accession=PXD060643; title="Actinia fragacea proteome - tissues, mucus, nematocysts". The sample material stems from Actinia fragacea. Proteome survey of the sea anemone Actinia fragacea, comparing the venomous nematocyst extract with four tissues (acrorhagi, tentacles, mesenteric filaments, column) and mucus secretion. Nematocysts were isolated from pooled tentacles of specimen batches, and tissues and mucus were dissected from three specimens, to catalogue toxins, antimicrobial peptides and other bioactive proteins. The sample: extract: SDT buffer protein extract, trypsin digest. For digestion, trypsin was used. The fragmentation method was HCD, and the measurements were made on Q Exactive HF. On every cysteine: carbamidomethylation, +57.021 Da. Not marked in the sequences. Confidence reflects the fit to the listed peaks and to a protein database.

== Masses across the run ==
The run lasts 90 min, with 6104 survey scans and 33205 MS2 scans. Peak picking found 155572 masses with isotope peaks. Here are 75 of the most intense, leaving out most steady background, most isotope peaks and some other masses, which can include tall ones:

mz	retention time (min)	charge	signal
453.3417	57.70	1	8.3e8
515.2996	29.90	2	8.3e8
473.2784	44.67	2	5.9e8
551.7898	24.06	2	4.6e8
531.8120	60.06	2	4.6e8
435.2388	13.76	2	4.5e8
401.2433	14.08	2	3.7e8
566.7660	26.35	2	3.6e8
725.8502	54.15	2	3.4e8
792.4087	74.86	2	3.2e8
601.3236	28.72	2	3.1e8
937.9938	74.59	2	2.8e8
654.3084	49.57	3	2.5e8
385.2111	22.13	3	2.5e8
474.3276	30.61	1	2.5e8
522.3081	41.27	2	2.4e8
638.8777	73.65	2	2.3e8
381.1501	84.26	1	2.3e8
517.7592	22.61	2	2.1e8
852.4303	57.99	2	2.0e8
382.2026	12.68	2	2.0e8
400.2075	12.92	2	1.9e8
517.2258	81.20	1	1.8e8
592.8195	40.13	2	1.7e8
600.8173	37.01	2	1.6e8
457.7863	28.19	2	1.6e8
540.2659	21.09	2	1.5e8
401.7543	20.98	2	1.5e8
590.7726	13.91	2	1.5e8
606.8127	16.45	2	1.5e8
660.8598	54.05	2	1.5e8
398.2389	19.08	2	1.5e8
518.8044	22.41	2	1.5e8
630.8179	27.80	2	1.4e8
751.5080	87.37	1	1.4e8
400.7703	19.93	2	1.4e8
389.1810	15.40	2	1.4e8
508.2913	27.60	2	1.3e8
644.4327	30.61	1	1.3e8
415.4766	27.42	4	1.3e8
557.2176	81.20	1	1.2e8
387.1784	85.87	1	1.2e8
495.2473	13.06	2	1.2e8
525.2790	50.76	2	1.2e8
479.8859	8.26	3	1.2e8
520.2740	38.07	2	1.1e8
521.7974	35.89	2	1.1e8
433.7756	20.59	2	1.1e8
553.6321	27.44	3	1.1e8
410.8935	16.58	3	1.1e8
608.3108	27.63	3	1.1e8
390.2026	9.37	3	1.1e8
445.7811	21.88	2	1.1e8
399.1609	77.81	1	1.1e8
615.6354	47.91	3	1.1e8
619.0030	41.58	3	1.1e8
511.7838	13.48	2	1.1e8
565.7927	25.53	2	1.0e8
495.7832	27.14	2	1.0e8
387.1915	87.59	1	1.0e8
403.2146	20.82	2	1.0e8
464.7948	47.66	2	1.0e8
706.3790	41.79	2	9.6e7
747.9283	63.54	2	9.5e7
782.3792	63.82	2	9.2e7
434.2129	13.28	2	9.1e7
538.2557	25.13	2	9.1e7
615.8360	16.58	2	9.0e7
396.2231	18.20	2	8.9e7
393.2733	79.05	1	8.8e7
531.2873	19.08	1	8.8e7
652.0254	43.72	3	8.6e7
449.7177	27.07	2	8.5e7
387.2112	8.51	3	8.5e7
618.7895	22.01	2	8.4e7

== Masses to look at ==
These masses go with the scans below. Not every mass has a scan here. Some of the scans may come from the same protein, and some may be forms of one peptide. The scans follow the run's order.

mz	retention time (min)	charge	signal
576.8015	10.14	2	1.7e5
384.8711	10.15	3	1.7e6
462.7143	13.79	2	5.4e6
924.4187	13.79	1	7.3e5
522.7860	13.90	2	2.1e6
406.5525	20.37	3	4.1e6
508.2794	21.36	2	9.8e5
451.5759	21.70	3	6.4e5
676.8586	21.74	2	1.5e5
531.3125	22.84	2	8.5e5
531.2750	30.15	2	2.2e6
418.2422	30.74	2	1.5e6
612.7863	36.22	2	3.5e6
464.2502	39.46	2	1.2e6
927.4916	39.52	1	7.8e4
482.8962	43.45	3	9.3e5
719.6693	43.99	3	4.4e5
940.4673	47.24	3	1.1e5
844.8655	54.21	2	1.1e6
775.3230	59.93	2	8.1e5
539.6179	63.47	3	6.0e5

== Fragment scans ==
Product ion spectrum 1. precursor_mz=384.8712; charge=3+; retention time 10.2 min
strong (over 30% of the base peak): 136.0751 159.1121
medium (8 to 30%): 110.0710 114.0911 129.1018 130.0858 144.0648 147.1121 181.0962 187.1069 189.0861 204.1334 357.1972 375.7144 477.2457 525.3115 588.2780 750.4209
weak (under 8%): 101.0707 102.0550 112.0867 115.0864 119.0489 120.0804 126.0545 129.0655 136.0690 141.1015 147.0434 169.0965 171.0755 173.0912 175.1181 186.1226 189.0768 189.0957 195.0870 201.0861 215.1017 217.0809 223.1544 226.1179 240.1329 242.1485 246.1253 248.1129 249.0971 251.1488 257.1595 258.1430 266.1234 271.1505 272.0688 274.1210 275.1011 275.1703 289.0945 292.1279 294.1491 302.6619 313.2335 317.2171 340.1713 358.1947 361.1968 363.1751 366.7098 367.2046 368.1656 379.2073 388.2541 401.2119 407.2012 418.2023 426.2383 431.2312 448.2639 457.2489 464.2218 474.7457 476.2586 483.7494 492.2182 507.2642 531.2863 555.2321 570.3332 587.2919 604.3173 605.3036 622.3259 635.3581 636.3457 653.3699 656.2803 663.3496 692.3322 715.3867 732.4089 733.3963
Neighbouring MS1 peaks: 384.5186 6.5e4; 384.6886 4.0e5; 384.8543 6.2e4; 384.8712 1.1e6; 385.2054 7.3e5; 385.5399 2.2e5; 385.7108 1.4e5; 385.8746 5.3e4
Ion assignments: 147.11: y1; 275.17: y2; 388.25: y3; 525.31: y4; 653.37: y5; 750.42: y6; 375.71: y6^2; 426.24: y7^2; 483.75: y8^2; 187.11: b2; 129.10: y1-H2O; 130.09: y1-NH3; 257.16: y2-H2O; 258.14: y2-NH3; 636.35: y5-NH3; 733.40: y6-NH3; 367.20: y6-NH3^2; 474.75: y8-H2O^2; 169.10: b2-H2O; 159.11: a2; 363.18: int(PQH); 379.21: int(QHL); 464.22: int(TPQH); 476.26: int(PQHL); 507.26: int(QHLQ); 604.32: int(PQHLQ); 101.07: imm Q; 110.07: imm H
Rank 1: SVDTPQHLQK, 0.99

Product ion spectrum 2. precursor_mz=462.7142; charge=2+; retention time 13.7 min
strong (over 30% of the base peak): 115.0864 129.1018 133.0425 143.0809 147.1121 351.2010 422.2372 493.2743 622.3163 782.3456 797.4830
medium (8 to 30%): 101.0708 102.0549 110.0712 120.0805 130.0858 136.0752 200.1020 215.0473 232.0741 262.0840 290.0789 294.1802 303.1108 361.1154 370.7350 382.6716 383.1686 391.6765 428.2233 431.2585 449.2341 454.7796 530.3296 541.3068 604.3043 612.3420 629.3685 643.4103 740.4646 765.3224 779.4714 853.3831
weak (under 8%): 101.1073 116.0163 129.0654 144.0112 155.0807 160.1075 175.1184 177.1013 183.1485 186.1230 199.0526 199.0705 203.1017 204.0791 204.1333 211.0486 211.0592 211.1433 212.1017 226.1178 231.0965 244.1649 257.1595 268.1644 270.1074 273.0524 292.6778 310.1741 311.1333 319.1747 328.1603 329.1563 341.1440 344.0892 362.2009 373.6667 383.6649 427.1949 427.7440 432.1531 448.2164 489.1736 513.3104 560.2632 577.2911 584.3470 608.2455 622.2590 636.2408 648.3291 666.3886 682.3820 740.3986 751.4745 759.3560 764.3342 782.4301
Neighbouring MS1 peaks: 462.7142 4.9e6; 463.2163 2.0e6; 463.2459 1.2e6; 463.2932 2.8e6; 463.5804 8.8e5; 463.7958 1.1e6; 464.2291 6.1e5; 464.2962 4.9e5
Ion assignments: 147.11: y1; 294.18: y2; 351.20: y3; 422.24: y4; 493.27: y5; 622.32: y6; 782.35: y7; 391.68: y7^2; 853.38: y8; 427.19: y8^2; 143.08: b2; 303.11: b3; 432.15: b4; 129.10: y1-H2O; 130.09: y1-NH3; 604.30: y6-H2O; 764.33: y7-H2O; 765.32: y7-NH3; 382.67: y7-H2O^2; 115.09: a2; 101.07: int(AG-CO); 129.07: int(AG); 200.10: int(AAG); 204.08: int(AC-CO); 232.07: int(AC); 262.08: int(CE-CO); 290.08: int(CE); 361.12: int(ACE); 101.11: imm K; 102.05: imm E; 120.08: imm F; 133.04: imm C(cam)
Rank 1: AACEAAGFK, 0.99

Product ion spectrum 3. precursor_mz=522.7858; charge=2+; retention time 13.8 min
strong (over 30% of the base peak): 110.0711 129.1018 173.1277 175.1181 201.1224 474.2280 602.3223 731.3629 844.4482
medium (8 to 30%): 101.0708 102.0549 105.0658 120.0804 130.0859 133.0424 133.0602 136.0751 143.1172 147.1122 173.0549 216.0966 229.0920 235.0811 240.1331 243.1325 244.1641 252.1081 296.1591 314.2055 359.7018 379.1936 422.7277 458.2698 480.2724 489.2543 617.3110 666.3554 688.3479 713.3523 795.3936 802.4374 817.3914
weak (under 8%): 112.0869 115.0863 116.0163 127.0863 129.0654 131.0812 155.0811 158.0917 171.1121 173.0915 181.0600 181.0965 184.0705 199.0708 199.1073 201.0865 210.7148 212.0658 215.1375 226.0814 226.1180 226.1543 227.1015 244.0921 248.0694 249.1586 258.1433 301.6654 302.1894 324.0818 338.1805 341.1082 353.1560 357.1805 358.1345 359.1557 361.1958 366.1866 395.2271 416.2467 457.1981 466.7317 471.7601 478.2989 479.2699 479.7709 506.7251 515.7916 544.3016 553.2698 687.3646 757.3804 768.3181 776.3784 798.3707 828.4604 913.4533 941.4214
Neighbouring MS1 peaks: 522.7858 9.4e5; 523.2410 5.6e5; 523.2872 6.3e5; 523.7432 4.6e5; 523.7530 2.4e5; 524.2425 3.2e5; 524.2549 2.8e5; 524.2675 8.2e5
Ion assignments: 175.12: y1; 474.23: y4; 602.32: y5; 301.67: y5^2; 731.36: y6; 366.19: y6^2; 844.45: y7; 422.73: y7^2; 479.27: y8^2; 201.12: b2; 314.21: b3; 158.09: y1-NH3; 457.20: y4-NH3; 713.35: y6-H2O; 357.18: y6-H2O^2; 173.13: a2; 215.14: int(IE-CO); 226.15: int(KP); 240.13: int(EK-H2O); 243.13: int(IE); 258.14: int(EK); 102.05: imm E; 112.09: imm R-NH3; 479.77: y8^2+i
Rank 1: SLIEKPSDR, 0.99

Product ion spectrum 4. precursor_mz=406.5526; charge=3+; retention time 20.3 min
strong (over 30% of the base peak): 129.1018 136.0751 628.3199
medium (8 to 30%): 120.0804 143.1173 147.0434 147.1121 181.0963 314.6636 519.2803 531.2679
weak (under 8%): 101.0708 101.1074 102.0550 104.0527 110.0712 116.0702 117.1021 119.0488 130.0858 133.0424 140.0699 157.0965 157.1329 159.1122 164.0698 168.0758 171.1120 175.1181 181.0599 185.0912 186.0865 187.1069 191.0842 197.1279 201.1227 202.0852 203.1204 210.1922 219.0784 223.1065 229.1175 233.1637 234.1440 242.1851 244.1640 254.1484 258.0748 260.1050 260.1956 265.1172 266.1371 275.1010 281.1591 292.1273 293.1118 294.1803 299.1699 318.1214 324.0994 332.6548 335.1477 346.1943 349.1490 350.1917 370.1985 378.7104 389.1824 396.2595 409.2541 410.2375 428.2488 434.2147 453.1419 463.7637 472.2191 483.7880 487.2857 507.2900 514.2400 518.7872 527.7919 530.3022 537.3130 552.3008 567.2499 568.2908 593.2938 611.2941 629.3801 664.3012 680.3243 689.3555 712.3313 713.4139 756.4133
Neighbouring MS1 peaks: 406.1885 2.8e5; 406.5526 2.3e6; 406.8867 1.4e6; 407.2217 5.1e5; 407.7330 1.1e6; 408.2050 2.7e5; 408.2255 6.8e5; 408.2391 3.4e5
Ion assignments: 175.12: y1; 335.15: y2; 168.08: y2^2; 434.21: y3; 531.27: y4; 266.14: y4^2; 628.32: y5; 314.66: y5^2; 756.41: y6; 378.71: y6^2; 463.76: y8^2; 527.79: y9^2; 292.13: b2; 349.15: b3; 318.12: y2-NH3; 514.24: y4-NH3; 611.29: y5-NH3; 370.20: y6-NH3^2; 519.28: y9-NH3^2; 275.10: b2-NH3; 143.12: int(GI-CO); 171.11: int(GI); 186.09: int(QG); 197.13: int(PV); 242.19: int(IK); 260.11: int(VC); 294.18: int(PPV); 299.17: int(QGI); 396.26: int(GIKP); 101.07: imm Q; 101.11: imm K; 133.04: imm C(cam); 136.08: imm Y
Rank 1: YQGIKPPVCR, 0.99

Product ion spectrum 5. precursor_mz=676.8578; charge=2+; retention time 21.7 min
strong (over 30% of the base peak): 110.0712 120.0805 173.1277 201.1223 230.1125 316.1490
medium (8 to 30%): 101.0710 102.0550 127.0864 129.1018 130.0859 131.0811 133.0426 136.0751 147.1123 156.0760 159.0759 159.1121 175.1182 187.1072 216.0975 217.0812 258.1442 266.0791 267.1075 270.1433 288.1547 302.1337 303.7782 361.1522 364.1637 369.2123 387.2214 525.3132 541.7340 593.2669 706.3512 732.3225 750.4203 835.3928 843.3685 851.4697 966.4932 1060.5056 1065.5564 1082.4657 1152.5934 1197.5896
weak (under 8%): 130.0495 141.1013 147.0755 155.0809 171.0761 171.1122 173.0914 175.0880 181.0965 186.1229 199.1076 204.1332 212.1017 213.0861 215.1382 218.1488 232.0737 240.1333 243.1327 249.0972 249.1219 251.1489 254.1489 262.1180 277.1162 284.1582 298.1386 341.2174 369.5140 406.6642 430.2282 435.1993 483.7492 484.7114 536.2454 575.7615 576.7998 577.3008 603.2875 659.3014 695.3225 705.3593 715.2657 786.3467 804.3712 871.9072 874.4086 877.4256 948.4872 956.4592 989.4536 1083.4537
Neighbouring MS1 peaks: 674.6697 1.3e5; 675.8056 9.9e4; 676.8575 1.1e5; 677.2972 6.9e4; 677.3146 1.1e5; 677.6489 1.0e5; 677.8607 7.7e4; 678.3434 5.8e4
Relative to scan 1, the neutral mass is about 200.11 Da heavier. Shared peaks include that scan's y1, y4, y6 and y8^2. Moved by the same mass: scan 1's b2 to 387.22 (b4 here).
Ion assignments: 147.11: y1; 525.31: y4; 750.42: y6; 851.47: y7; 966.49: y8; 483.75: y8^2; 1065.56: y9; 1152.59: y10; 576.80: y10^2; 201.12: b2; 288.15: b3; 387.22: b4; 603.29: b6; 129.10: y1-H2O; 130.09: y1-NH3; 258.14: y2-NH3; 948.49: y8-H2O; 270.14: b3-H2O; 369.21: b4-H2O; 173.13: a2; 298.14: int(VDT-H2O); 302.13: int(SVD); 316.15: int(VDT); 101.07: imm Q; 110.07: imm H; 577.30: y10^2+i
Rank 1: SLSVDTPQHLQK, 0.99

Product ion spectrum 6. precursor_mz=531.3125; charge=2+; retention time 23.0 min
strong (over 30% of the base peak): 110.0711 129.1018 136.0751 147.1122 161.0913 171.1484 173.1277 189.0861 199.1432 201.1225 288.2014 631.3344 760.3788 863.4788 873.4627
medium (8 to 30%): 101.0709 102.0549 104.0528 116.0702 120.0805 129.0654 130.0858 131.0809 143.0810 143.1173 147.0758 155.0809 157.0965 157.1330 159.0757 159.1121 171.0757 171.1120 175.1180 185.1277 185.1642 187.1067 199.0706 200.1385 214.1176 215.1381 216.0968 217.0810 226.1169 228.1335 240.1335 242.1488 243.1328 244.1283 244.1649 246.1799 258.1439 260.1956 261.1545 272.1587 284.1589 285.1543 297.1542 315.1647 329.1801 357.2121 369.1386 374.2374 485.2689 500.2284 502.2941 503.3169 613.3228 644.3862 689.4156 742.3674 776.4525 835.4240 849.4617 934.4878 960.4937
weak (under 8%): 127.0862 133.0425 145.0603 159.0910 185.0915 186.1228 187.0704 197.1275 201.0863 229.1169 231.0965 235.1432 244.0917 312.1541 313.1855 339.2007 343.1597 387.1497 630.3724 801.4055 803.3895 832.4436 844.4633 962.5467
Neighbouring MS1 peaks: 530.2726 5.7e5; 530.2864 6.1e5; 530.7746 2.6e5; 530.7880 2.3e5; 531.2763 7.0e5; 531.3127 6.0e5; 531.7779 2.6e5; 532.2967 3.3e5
Ion assignments: 147.11: y1; 246.18: y2; 503.32: y5; 689.42: y7; 776.45: y8; 863.48: y9; 962.55: y10; 199.14: b2; 129.10: y1-H2O; 130.09: y1-NH3; 171.15: a2
Rank 1: VVSSSVTGVVK, 0.99

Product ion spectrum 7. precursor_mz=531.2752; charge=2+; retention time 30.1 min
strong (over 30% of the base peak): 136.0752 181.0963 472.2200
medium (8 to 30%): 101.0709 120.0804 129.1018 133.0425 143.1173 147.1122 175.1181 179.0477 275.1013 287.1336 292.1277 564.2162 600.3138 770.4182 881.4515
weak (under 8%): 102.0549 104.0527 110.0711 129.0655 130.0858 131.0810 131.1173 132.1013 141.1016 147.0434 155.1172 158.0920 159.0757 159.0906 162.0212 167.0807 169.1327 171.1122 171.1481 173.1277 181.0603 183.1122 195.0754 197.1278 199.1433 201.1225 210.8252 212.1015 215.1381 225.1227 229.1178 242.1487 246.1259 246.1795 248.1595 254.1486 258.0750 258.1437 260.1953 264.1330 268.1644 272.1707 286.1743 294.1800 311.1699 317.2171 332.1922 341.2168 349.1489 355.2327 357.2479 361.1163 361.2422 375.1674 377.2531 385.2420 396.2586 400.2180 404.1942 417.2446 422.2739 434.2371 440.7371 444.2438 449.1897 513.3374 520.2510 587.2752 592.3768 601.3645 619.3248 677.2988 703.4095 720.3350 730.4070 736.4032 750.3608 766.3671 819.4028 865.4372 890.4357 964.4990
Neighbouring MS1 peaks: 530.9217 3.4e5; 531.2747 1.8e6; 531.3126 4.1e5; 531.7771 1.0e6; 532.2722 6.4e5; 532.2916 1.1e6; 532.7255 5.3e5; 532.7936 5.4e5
Relative to scan 4, the neutral mass is about 156.10 Da lighter. Recurring here: scan 4's b2 and b3. Shifted by that mass: scan 4's y2 to 179.05 (y1 here), y4 to 375.17 (y3 here), y5 to 472.22 (y4 here), y6 to 600.31 (y5 here).
Ion assignments: 179.05: y1; 375.17: y3; 472.22: y4; 600.31: y5; 770.42: y7; 292.13: b2; 349.15: b3; 881.45: y8-NH3; 275.10: b2-NH3; 264.13: a2; 143.12: int(GI-CO); 169.13: int(PV-CO); 171.11: int(GI); 197.13: int(PV); 294.18: int(PPV); 396.26: int(GIKP); 422.27: int(KPPV); 101.07: imm Q; 133.04: imm C(cam); 136.08: imm Y
Rank 1: YQGIKPPVC, 0.99

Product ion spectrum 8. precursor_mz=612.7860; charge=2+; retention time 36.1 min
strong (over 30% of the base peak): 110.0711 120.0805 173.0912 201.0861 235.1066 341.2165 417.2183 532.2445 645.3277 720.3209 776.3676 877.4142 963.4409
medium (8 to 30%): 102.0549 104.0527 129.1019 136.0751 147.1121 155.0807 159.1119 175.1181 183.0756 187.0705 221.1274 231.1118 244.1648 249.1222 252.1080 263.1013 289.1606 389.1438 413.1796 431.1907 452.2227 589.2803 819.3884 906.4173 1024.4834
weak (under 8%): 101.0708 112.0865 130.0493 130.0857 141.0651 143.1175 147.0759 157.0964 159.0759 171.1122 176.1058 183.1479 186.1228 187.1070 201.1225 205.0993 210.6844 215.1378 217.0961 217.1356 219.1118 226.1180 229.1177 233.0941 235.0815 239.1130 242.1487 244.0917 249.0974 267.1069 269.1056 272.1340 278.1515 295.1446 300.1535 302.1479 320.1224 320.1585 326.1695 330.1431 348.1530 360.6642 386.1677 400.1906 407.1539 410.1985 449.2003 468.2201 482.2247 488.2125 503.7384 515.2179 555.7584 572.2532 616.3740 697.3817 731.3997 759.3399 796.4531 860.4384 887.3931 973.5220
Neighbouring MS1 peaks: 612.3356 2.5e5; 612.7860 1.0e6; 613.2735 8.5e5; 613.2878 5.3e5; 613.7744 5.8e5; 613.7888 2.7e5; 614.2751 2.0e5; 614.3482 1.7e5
Ion assignments: 175.12: y1; 289.16: y2; 417.22: y3; 532.24: y4; 645.33: y5; 776.37: y6; 877.41: y7; 1024.48: y8; 201.09: b2; 348.15: b3; 449.20: b4; 272.13: y2-NH3; 400.19: y3-NH3; 515.22: y4-NH3; 759.34: y6-NH3; 503.74: y8-H2O^2; 183.08: b2-H2O; 330.14: b3-H2O; 431.19: b4-H2O; 102.05: a1; 173.09: a2; 320.16: a3; 201.12: int(ID-CO); 205.10: int(TM-CO); 219.11: int(AF); 221.13: int(FT-CO); 229.12: int(ID); 231.11: int(FT-H2O); 233.09: int(TM); 244.09: int(DQ); 249.12: int(FT); 488.21: int(MIDQ); 101.07: imm Q; 104.05: imm M; 112.09: imm R-NH3; 120.08: imm F
Rank 1: EAFTMIDQNR, 0.75

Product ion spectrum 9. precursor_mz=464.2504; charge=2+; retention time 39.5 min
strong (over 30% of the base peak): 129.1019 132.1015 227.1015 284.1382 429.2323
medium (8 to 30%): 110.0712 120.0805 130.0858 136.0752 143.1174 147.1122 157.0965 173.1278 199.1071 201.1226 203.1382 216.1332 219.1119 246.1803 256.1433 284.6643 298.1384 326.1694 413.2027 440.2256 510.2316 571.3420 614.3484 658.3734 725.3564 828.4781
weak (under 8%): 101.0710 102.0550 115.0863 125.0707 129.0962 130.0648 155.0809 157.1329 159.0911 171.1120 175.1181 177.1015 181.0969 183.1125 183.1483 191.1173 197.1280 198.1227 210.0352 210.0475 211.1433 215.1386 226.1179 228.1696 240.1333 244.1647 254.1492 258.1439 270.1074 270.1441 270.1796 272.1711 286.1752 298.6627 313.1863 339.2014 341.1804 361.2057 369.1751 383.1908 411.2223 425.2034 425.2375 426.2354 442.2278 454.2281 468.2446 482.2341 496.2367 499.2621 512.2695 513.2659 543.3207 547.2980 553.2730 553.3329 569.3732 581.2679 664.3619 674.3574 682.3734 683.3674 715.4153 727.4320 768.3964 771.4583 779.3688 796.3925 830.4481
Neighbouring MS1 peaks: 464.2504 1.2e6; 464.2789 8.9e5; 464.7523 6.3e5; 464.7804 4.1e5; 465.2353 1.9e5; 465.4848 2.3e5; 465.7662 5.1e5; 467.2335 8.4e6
Ion assignments: 132.10: y1; 203.14: y2; 429.23: y4; 216.13: b2; 313.19: b3; 499.26: b4; 298.66: b5^2; 725.36: b6; 796.39: b7; 411.22: y4-H2O; 198.12: b2-H2O; 199.11: b2-NH3; 482.23: b4-NH3; 779.37: b7-NH3; 768.40: a7; 102.06: imm E; 159.09: imm W
Rank 1: SKPWPEAL, 0.98

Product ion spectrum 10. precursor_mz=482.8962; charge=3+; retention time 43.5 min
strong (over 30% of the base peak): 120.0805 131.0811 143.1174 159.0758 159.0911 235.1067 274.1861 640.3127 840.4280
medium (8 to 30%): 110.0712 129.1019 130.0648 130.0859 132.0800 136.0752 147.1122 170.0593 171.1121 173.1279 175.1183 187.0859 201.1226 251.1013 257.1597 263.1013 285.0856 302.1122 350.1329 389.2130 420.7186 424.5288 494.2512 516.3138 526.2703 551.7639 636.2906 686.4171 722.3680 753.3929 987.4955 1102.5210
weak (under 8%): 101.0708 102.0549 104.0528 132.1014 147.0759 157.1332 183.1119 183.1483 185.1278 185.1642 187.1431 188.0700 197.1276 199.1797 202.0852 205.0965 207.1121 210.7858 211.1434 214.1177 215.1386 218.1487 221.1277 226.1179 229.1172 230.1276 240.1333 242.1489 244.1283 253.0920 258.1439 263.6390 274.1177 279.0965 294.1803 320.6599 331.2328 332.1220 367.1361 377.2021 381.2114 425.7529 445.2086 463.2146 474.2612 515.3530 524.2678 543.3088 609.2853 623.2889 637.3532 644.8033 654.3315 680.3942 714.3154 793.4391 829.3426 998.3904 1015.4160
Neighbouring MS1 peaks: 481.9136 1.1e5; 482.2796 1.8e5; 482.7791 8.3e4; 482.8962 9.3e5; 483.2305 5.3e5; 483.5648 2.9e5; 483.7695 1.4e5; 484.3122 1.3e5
Ion assignments: 175.12: y1; 274.19: y2; 389.21: y3; 526.27: y4; 263.64: y4^2; 640.31: y5; 320.66: y5^2; 753.39: y6; 377.20: y6^2; 840.43: y7; 420.72: y7^2; 987.50: y8; 494.25: y8^2; 1102.52: y9; 551.76: y9^2; 644.80: y10^2; 159.08: b2; 257.16: y2-NH3; 623.29: y5-NH3; 636.29: y10-NH3^2; 131.08: a2; 173.13: int(SI-CO); 183.11: int(SI-H2O); 201.12: int(SI); 207.11: int(FS-CO); 235.11: int(FS); 253.09: int(HD); 263.10: int(DF); 274.12: int(WD-CO); 302.11: int(WD); 332.12: int(DFS-H2O); 350.13: int(DFS); 367.14: int(NHD); 463.21: int(DFSI); 110.07: imm H; 120.08: imm F; 159.09: imm W
Rank 1: SAWDFSINHDVR, 0.99

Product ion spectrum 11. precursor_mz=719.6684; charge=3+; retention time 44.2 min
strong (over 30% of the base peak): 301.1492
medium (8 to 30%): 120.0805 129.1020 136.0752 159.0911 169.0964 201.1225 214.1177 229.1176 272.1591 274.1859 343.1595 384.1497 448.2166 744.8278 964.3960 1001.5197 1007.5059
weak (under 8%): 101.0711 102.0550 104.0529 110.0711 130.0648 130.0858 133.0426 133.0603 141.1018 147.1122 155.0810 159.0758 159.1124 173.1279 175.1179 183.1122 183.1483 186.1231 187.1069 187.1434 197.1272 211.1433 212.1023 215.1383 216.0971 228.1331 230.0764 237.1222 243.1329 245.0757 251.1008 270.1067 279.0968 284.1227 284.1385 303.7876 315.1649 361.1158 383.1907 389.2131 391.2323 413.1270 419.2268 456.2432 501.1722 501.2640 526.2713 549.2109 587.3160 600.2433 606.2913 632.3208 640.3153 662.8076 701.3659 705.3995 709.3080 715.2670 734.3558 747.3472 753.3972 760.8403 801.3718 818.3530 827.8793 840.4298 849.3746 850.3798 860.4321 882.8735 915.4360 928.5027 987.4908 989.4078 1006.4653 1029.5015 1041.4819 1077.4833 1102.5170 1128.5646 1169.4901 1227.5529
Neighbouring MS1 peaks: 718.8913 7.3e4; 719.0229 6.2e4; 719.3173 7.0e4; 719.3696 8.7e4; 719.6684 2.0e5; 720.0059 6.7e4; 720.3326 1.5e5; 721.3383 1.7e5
Ion assignments: 175.12: y1; 274.19: y2; 389.21: y3; 526.27: y4; 640.32: y5; 753.40: y6; 840.43: y7; 987.49: y8; 1102.52: y9; 827.88: y14^2; 229.12: b2; 1169.49: b10; 850.38: b8-H2O; 102.06: a1; 201.12: a2; 315.16: int(SIN); 110.07: imm H; 120.08: imm F; 133.04: imm C(cam); 159.09: imm W
Rank 1: EVICHASAWDFSINHDVR as its M+1 isotope, 0.99

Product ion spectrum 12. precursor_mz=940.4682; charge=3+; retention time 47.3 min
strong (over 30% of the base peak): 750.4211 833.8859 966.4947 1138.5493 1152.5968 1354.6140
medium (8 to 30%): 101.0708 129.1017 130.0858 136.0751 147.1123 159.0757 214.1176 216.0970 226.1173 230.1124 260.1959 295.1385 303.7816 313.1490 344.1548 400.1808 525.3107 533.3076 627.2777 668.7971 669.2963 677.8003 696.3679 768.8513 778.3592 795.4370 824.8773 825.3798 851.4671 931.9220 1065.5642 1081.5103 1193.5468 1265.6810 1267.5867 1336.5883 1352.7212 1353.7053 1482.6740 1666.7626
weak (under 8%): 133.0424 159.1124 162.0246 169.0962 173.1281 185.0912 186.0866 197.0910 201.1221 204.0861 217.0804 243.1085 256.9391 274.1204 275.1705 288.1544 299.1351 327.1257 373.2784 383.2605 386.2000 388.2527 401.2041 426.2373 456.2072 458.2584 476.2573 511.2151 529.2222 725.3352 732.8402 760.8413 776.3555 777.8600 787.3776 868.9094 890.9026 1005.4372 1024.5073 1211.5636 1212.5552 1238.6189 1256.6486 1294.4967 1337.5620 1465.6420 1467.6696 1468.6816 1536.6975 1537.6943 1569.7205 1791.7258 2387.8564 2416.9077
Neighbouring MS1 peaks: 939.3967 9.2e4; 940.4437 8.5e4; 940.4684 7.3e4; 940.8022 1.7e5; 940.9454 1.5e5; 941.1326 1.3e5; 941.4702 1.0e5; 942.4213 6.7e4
Compared with scan 5, this peptide measures about 1466.68 Da heavier. The peaks in common include that scan's y1, y4, y6, y7, y8, y9 and y10.
Ion assignments: 147.11: y1; 275.17: y2; 388.25: y3; 525.31: y4; 750.42: y6; 851.47: y7; 426.24: y7^2; 966.49: y8; 1065.56: y9; 1152.60: y10; 1265.68: y11; 1352.72: y12; 1238.62: y23^2; 159.08: b2; 230.11: b3; 344.15: b4; 456.21: b9^2; 1081.51: b11; 627.28: b13^2; 677.80: b14^2; 1467.67: b15; 777.86: b16^2; 129.10: y1-H2O; 130.09: y1-NH3; 327.13: b4-NH3; 1336.59: b14-H2O; 1337.56: b14-NH3; 668.80: b14-H2O^2; 669.30: b14-NH3^2; 725.34: b15-H2O^2; 1536.70: b16-H2O; 1537.69: b16-NH3; 768.85: b16-H2O^2; 868.91: b18-H2O^2; 173.13: int(LS-CO); 186.09: int(AN); 201.12: int(LS); 217.08: int(DT); 226.12: int(PQ); 243.11: int(GAN); 288.15: int(SLS); 476.26: int(PQHL); 101.07: imm Q; 778.36: b16^2+i; 1468.68: b15+i
Rank 1: TGANPGFHEAVGDTLSLSVDTPQHLQK, 0.99

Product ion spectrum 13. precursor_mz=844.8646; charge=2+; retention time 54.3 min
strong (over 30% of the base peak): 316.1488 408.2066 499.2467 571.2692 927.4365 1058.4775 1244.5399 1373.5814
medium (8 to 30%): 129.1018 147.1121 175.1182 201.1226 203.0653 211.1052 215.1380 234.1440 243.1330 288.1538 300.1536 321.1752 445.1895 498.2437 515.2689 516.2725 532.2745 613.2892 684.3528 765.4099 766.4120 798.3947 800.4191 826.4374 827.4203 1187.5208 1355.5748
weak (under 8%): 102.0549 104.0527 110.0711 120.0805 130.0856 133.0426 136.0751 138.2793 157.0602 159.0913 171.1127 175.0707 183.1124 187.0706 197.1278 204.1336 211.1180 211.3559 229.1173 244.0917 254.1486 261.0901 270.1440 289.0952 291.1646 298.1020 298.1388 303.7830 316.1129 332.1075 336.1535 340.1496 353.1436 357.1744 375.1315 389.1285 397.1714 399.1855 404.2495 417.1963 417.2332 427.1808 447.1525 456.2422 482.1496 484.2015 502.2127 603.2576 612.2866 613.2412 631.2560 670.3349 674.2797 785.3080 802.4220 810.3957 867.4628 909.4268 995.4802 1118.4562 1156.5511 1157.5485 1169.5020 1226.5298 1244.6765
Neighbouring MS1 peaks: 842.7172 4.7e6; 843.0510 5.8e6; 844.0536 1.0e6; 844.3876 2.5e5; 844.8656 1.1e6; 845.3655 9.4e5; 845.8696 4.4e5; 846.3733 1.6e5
Ion assignments: 147.11: y1; 234.14: y2; 321.18: y3; 408.21: y4; 571.27: y5; 684.35: y6; 798.39: y7; 927.44: y8; 1058.48: y9; 1187.52: y10; 1244.54: y11; 1373.58: y12; 203.07: b2; 316.15: b3; 445.19: b4; 502.21: b5; 631.26: b6; 1118.46: b10; 129.10: y1-H2O; 130.09: y1-NH3; 909.43: y8-H2O; 1169.50: y10-H2O; 1226.53: y11-H2O; 1355.57: y12-H2O; 298.14: b3-H2O; 427.18: b4-H2O; 484.20: b5-H2O; 613.24: b6-H2O; 175.07: a2; 288.15: a3; 417.20: a4; 603.26: a6; 187.07: int(EG); 201.12: int(DL-CO); 215.14: int(LE-CO); 229.12: int(DL); 243.13: int(LE); 244.09: int(EN); 261.09: int(EM); 298.10: int(EGE-H2O); 300.15: int(LEG); 316.11: int(EGE); 357.17: int(ENI); 375.13: int(MEN); 447.15: int(EGEM); 102.05: imm E; 104.05: imm M; 136.08: imm Y
Rank 1: SDLEGEMENIYSSSK, 0.99

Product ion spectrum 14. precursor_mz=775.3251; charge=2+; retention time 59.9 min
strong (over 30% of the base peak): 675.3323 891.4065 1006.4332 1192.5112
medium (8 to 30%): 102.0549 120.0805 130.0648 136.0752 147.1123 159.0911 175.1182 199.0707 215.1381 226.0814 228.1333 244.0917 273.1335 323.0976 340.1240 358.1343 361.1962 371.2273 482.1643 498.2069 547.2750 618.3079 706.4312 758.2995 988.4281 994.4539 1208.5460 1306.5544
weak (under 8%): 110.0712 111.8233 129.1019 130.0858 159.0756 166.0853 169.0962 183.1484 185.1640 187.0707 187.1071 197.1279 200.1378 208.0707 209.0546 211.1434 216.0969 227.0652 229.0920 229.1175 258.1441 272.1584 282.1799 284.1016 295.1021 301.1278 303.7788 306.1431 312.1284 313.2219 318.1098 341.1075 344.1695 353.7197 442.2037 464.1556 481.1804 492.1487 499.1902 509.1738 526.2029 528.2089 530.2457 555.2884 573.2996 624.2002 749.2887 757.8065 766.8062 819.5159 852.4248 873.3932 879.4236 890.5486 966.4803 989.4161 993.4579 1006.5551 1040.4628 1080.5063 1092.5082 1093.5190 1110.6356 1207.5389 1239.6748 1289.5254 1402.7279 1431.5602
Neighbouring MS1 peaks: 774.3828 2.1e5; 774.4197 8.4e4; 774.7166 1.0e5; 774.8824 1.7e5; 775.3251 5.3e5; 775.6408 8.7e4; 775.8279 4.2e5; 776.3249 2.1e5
Ion assignments: 175.12: y1; 361.20: y2; 547.28: y3; 618.31: y4; 675.33: y5; 891.41: y7; 1006.43: y8; 1192.51: y9; 1306.55: y10; 244.09: b2; 358.13: b3; 344.17: y2-NH3; 530.25: y3-NH3; 873.39: y7-H2O; 988.43: y8-H2O; 1289.53: y10-NH3; 226.08: b2-H2O; 227.07: b2-NH3; 340.12: b3-H2O; 341.11: b3-NH3; 526.20: b4-H2O; 102.05: a1; 216.10: a2; 766.81: precursor-NH3^2; 159.08: int(TG); 229.09: int(NN); 273.13: int(NW-CO); 301.13: int(NW); 159.09: imm W
Rank 1: ENNWDDTGAWWR, 0.99

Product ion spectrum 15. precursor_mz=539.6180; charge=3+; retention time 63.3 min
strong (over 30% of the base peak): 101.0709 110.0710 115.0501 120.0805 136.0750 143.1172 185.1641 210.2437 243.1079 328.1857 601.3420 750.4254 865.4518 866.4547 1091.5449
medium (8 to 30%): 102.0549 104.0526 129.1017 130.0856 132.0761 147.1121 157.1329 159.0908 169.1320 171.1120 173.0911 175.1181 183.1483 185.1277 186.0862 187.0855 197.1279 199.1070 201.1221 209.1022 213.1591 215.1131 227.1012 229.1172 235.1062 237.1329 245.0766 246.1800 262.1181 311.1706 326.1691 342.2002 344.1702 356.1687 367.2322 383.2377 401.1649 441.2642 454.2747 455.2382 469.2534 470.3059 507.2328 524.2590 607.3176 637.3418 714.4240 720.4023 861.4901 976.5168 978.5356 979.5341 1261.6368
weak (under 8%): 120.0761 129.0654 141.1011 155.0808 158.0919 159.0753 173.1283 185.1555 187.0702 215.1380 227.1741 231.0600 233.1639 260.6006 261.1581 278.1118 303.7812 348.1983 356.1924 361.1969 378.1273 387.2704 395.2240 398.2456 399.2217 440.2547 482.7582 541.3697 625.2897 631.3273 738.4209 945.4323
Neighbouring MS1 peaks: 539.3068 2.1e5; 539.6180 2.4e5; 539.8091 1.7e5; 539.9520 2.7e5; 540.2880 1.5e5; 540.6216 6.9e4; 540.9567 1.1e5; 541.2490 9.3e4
Ion assignments: 147.11: y1; 246.18: y2; 383.24: y3; 454.27: y4; 601.34: y5; 714.42: y6; 861.49: y7; 976.52: y8; 1091.54: y9; 1261.64: y11; 631.33: y11^2; 115.05: b2; 243.11: b3; 356.19: b4; 129.10: y1-H2O; 130.09: y1-NH3; 215.11: a3; 356.17: int(FAH); 378.13: int(DDF); 399.22: int(IGLD); 401.16: int(GLDD); 455.24: int(FAHV); 469.25: int(IFAH); 101.07: imm Q; 110.07: imm H; 120.08: imm F
Rank 1: GGQIGLDDFIFAHVK, 0.99

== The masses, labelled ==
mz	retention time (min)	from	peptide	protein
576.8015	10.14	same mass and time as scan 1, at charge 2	SVDTPQHLQK	Angiotensin-converting enzyme (A0A6P8IMP8)
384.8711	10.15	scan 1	SVDTPQHLQK	Angiotensin-converting enzyme (A0A6P8IMP8)
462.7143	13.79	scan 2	AACEAAGFK	Angiotensin-converting enzyme (A0A6P8IMP8)
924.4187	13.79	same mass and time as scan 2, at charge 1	AACEAAGFK	Angiotensin-converting enzyme (A0A6P8IMP8)
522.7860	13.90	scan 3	SLIEKPSDR	Angiotensin-converting enzyme (A0A6P8IMP8)
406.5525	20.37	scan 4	YQGIKPPVCR	Angiotensin-converting enzyme (A0A6P8IMP8)
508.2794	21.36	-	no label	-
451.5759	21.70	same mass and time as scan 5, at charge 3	SLSVDTPQHLQK	Angiotensin-converting enzyme (A0A6P8IMP8)
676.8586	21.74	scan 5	SLSVDTPQHLQK	Angiotensin-converting enzyme (A0A6P8IMP8)
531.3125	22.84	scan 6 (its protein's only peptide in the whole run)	VVSSSVTGVVK	Protein will die slowly-like (A0A6P8IAK5) (rests on one peptide)
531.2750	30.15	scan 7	YQGIKPPVC	Angiotensin-converting enzyme (A0A6P8IMP8)
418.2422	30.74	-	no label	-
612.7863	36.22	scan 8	EAFTMIDQNR (uncertain)	-
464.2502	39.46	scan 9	SKPWPEAL	Angiotensin-converting enzyme (A0A6P8IMP8)
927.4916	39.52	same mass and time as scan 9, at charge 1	SKPWPEAL	Angiotensin-converting enzyme (A0A6P8IMP8)
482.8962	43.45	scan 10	SAWDFSINHDVR	Angiotensin-converting enzyme (A0A6P8IMP8)
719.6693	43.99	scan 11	EVICHASAWDFSINHDVR as its M+1 isotope	Angiotensin-converting enzyme (A0A6P8IMP8)
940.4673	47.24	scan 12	TGANPGFHEAVGDTLSLSVDTPQHLQK	Angiotensin-converting enzyme (A0A6P8IMP8)
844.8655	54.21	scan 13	SDLEGEMENIYSSSK	Angiotensin-converting enzyme (A0A6P8IMP8)
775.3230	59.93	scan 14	ENNWDDTGAWWR	Angiotensin-converting enzyme (A0A6P8IMP8)
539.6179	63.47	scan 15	GGQIGLDDFIFAHVK	PDZ domain-containing protein GIPC1-like (A0A6P8HKH9)

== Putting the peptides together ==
- Scans 1, 2, 3, 4, 5, 7, 9, 10, 11, 12, 13 and 14: 12 peptides of Angiotensin-converting enzyme (LOC116302489, A0A6P8IMP8, Actinia tenebrosa). These scans cover residues 147-161, 221-232, 348-374, 411-437, 500-509, 544-552 and 579-586 of its 660 residues.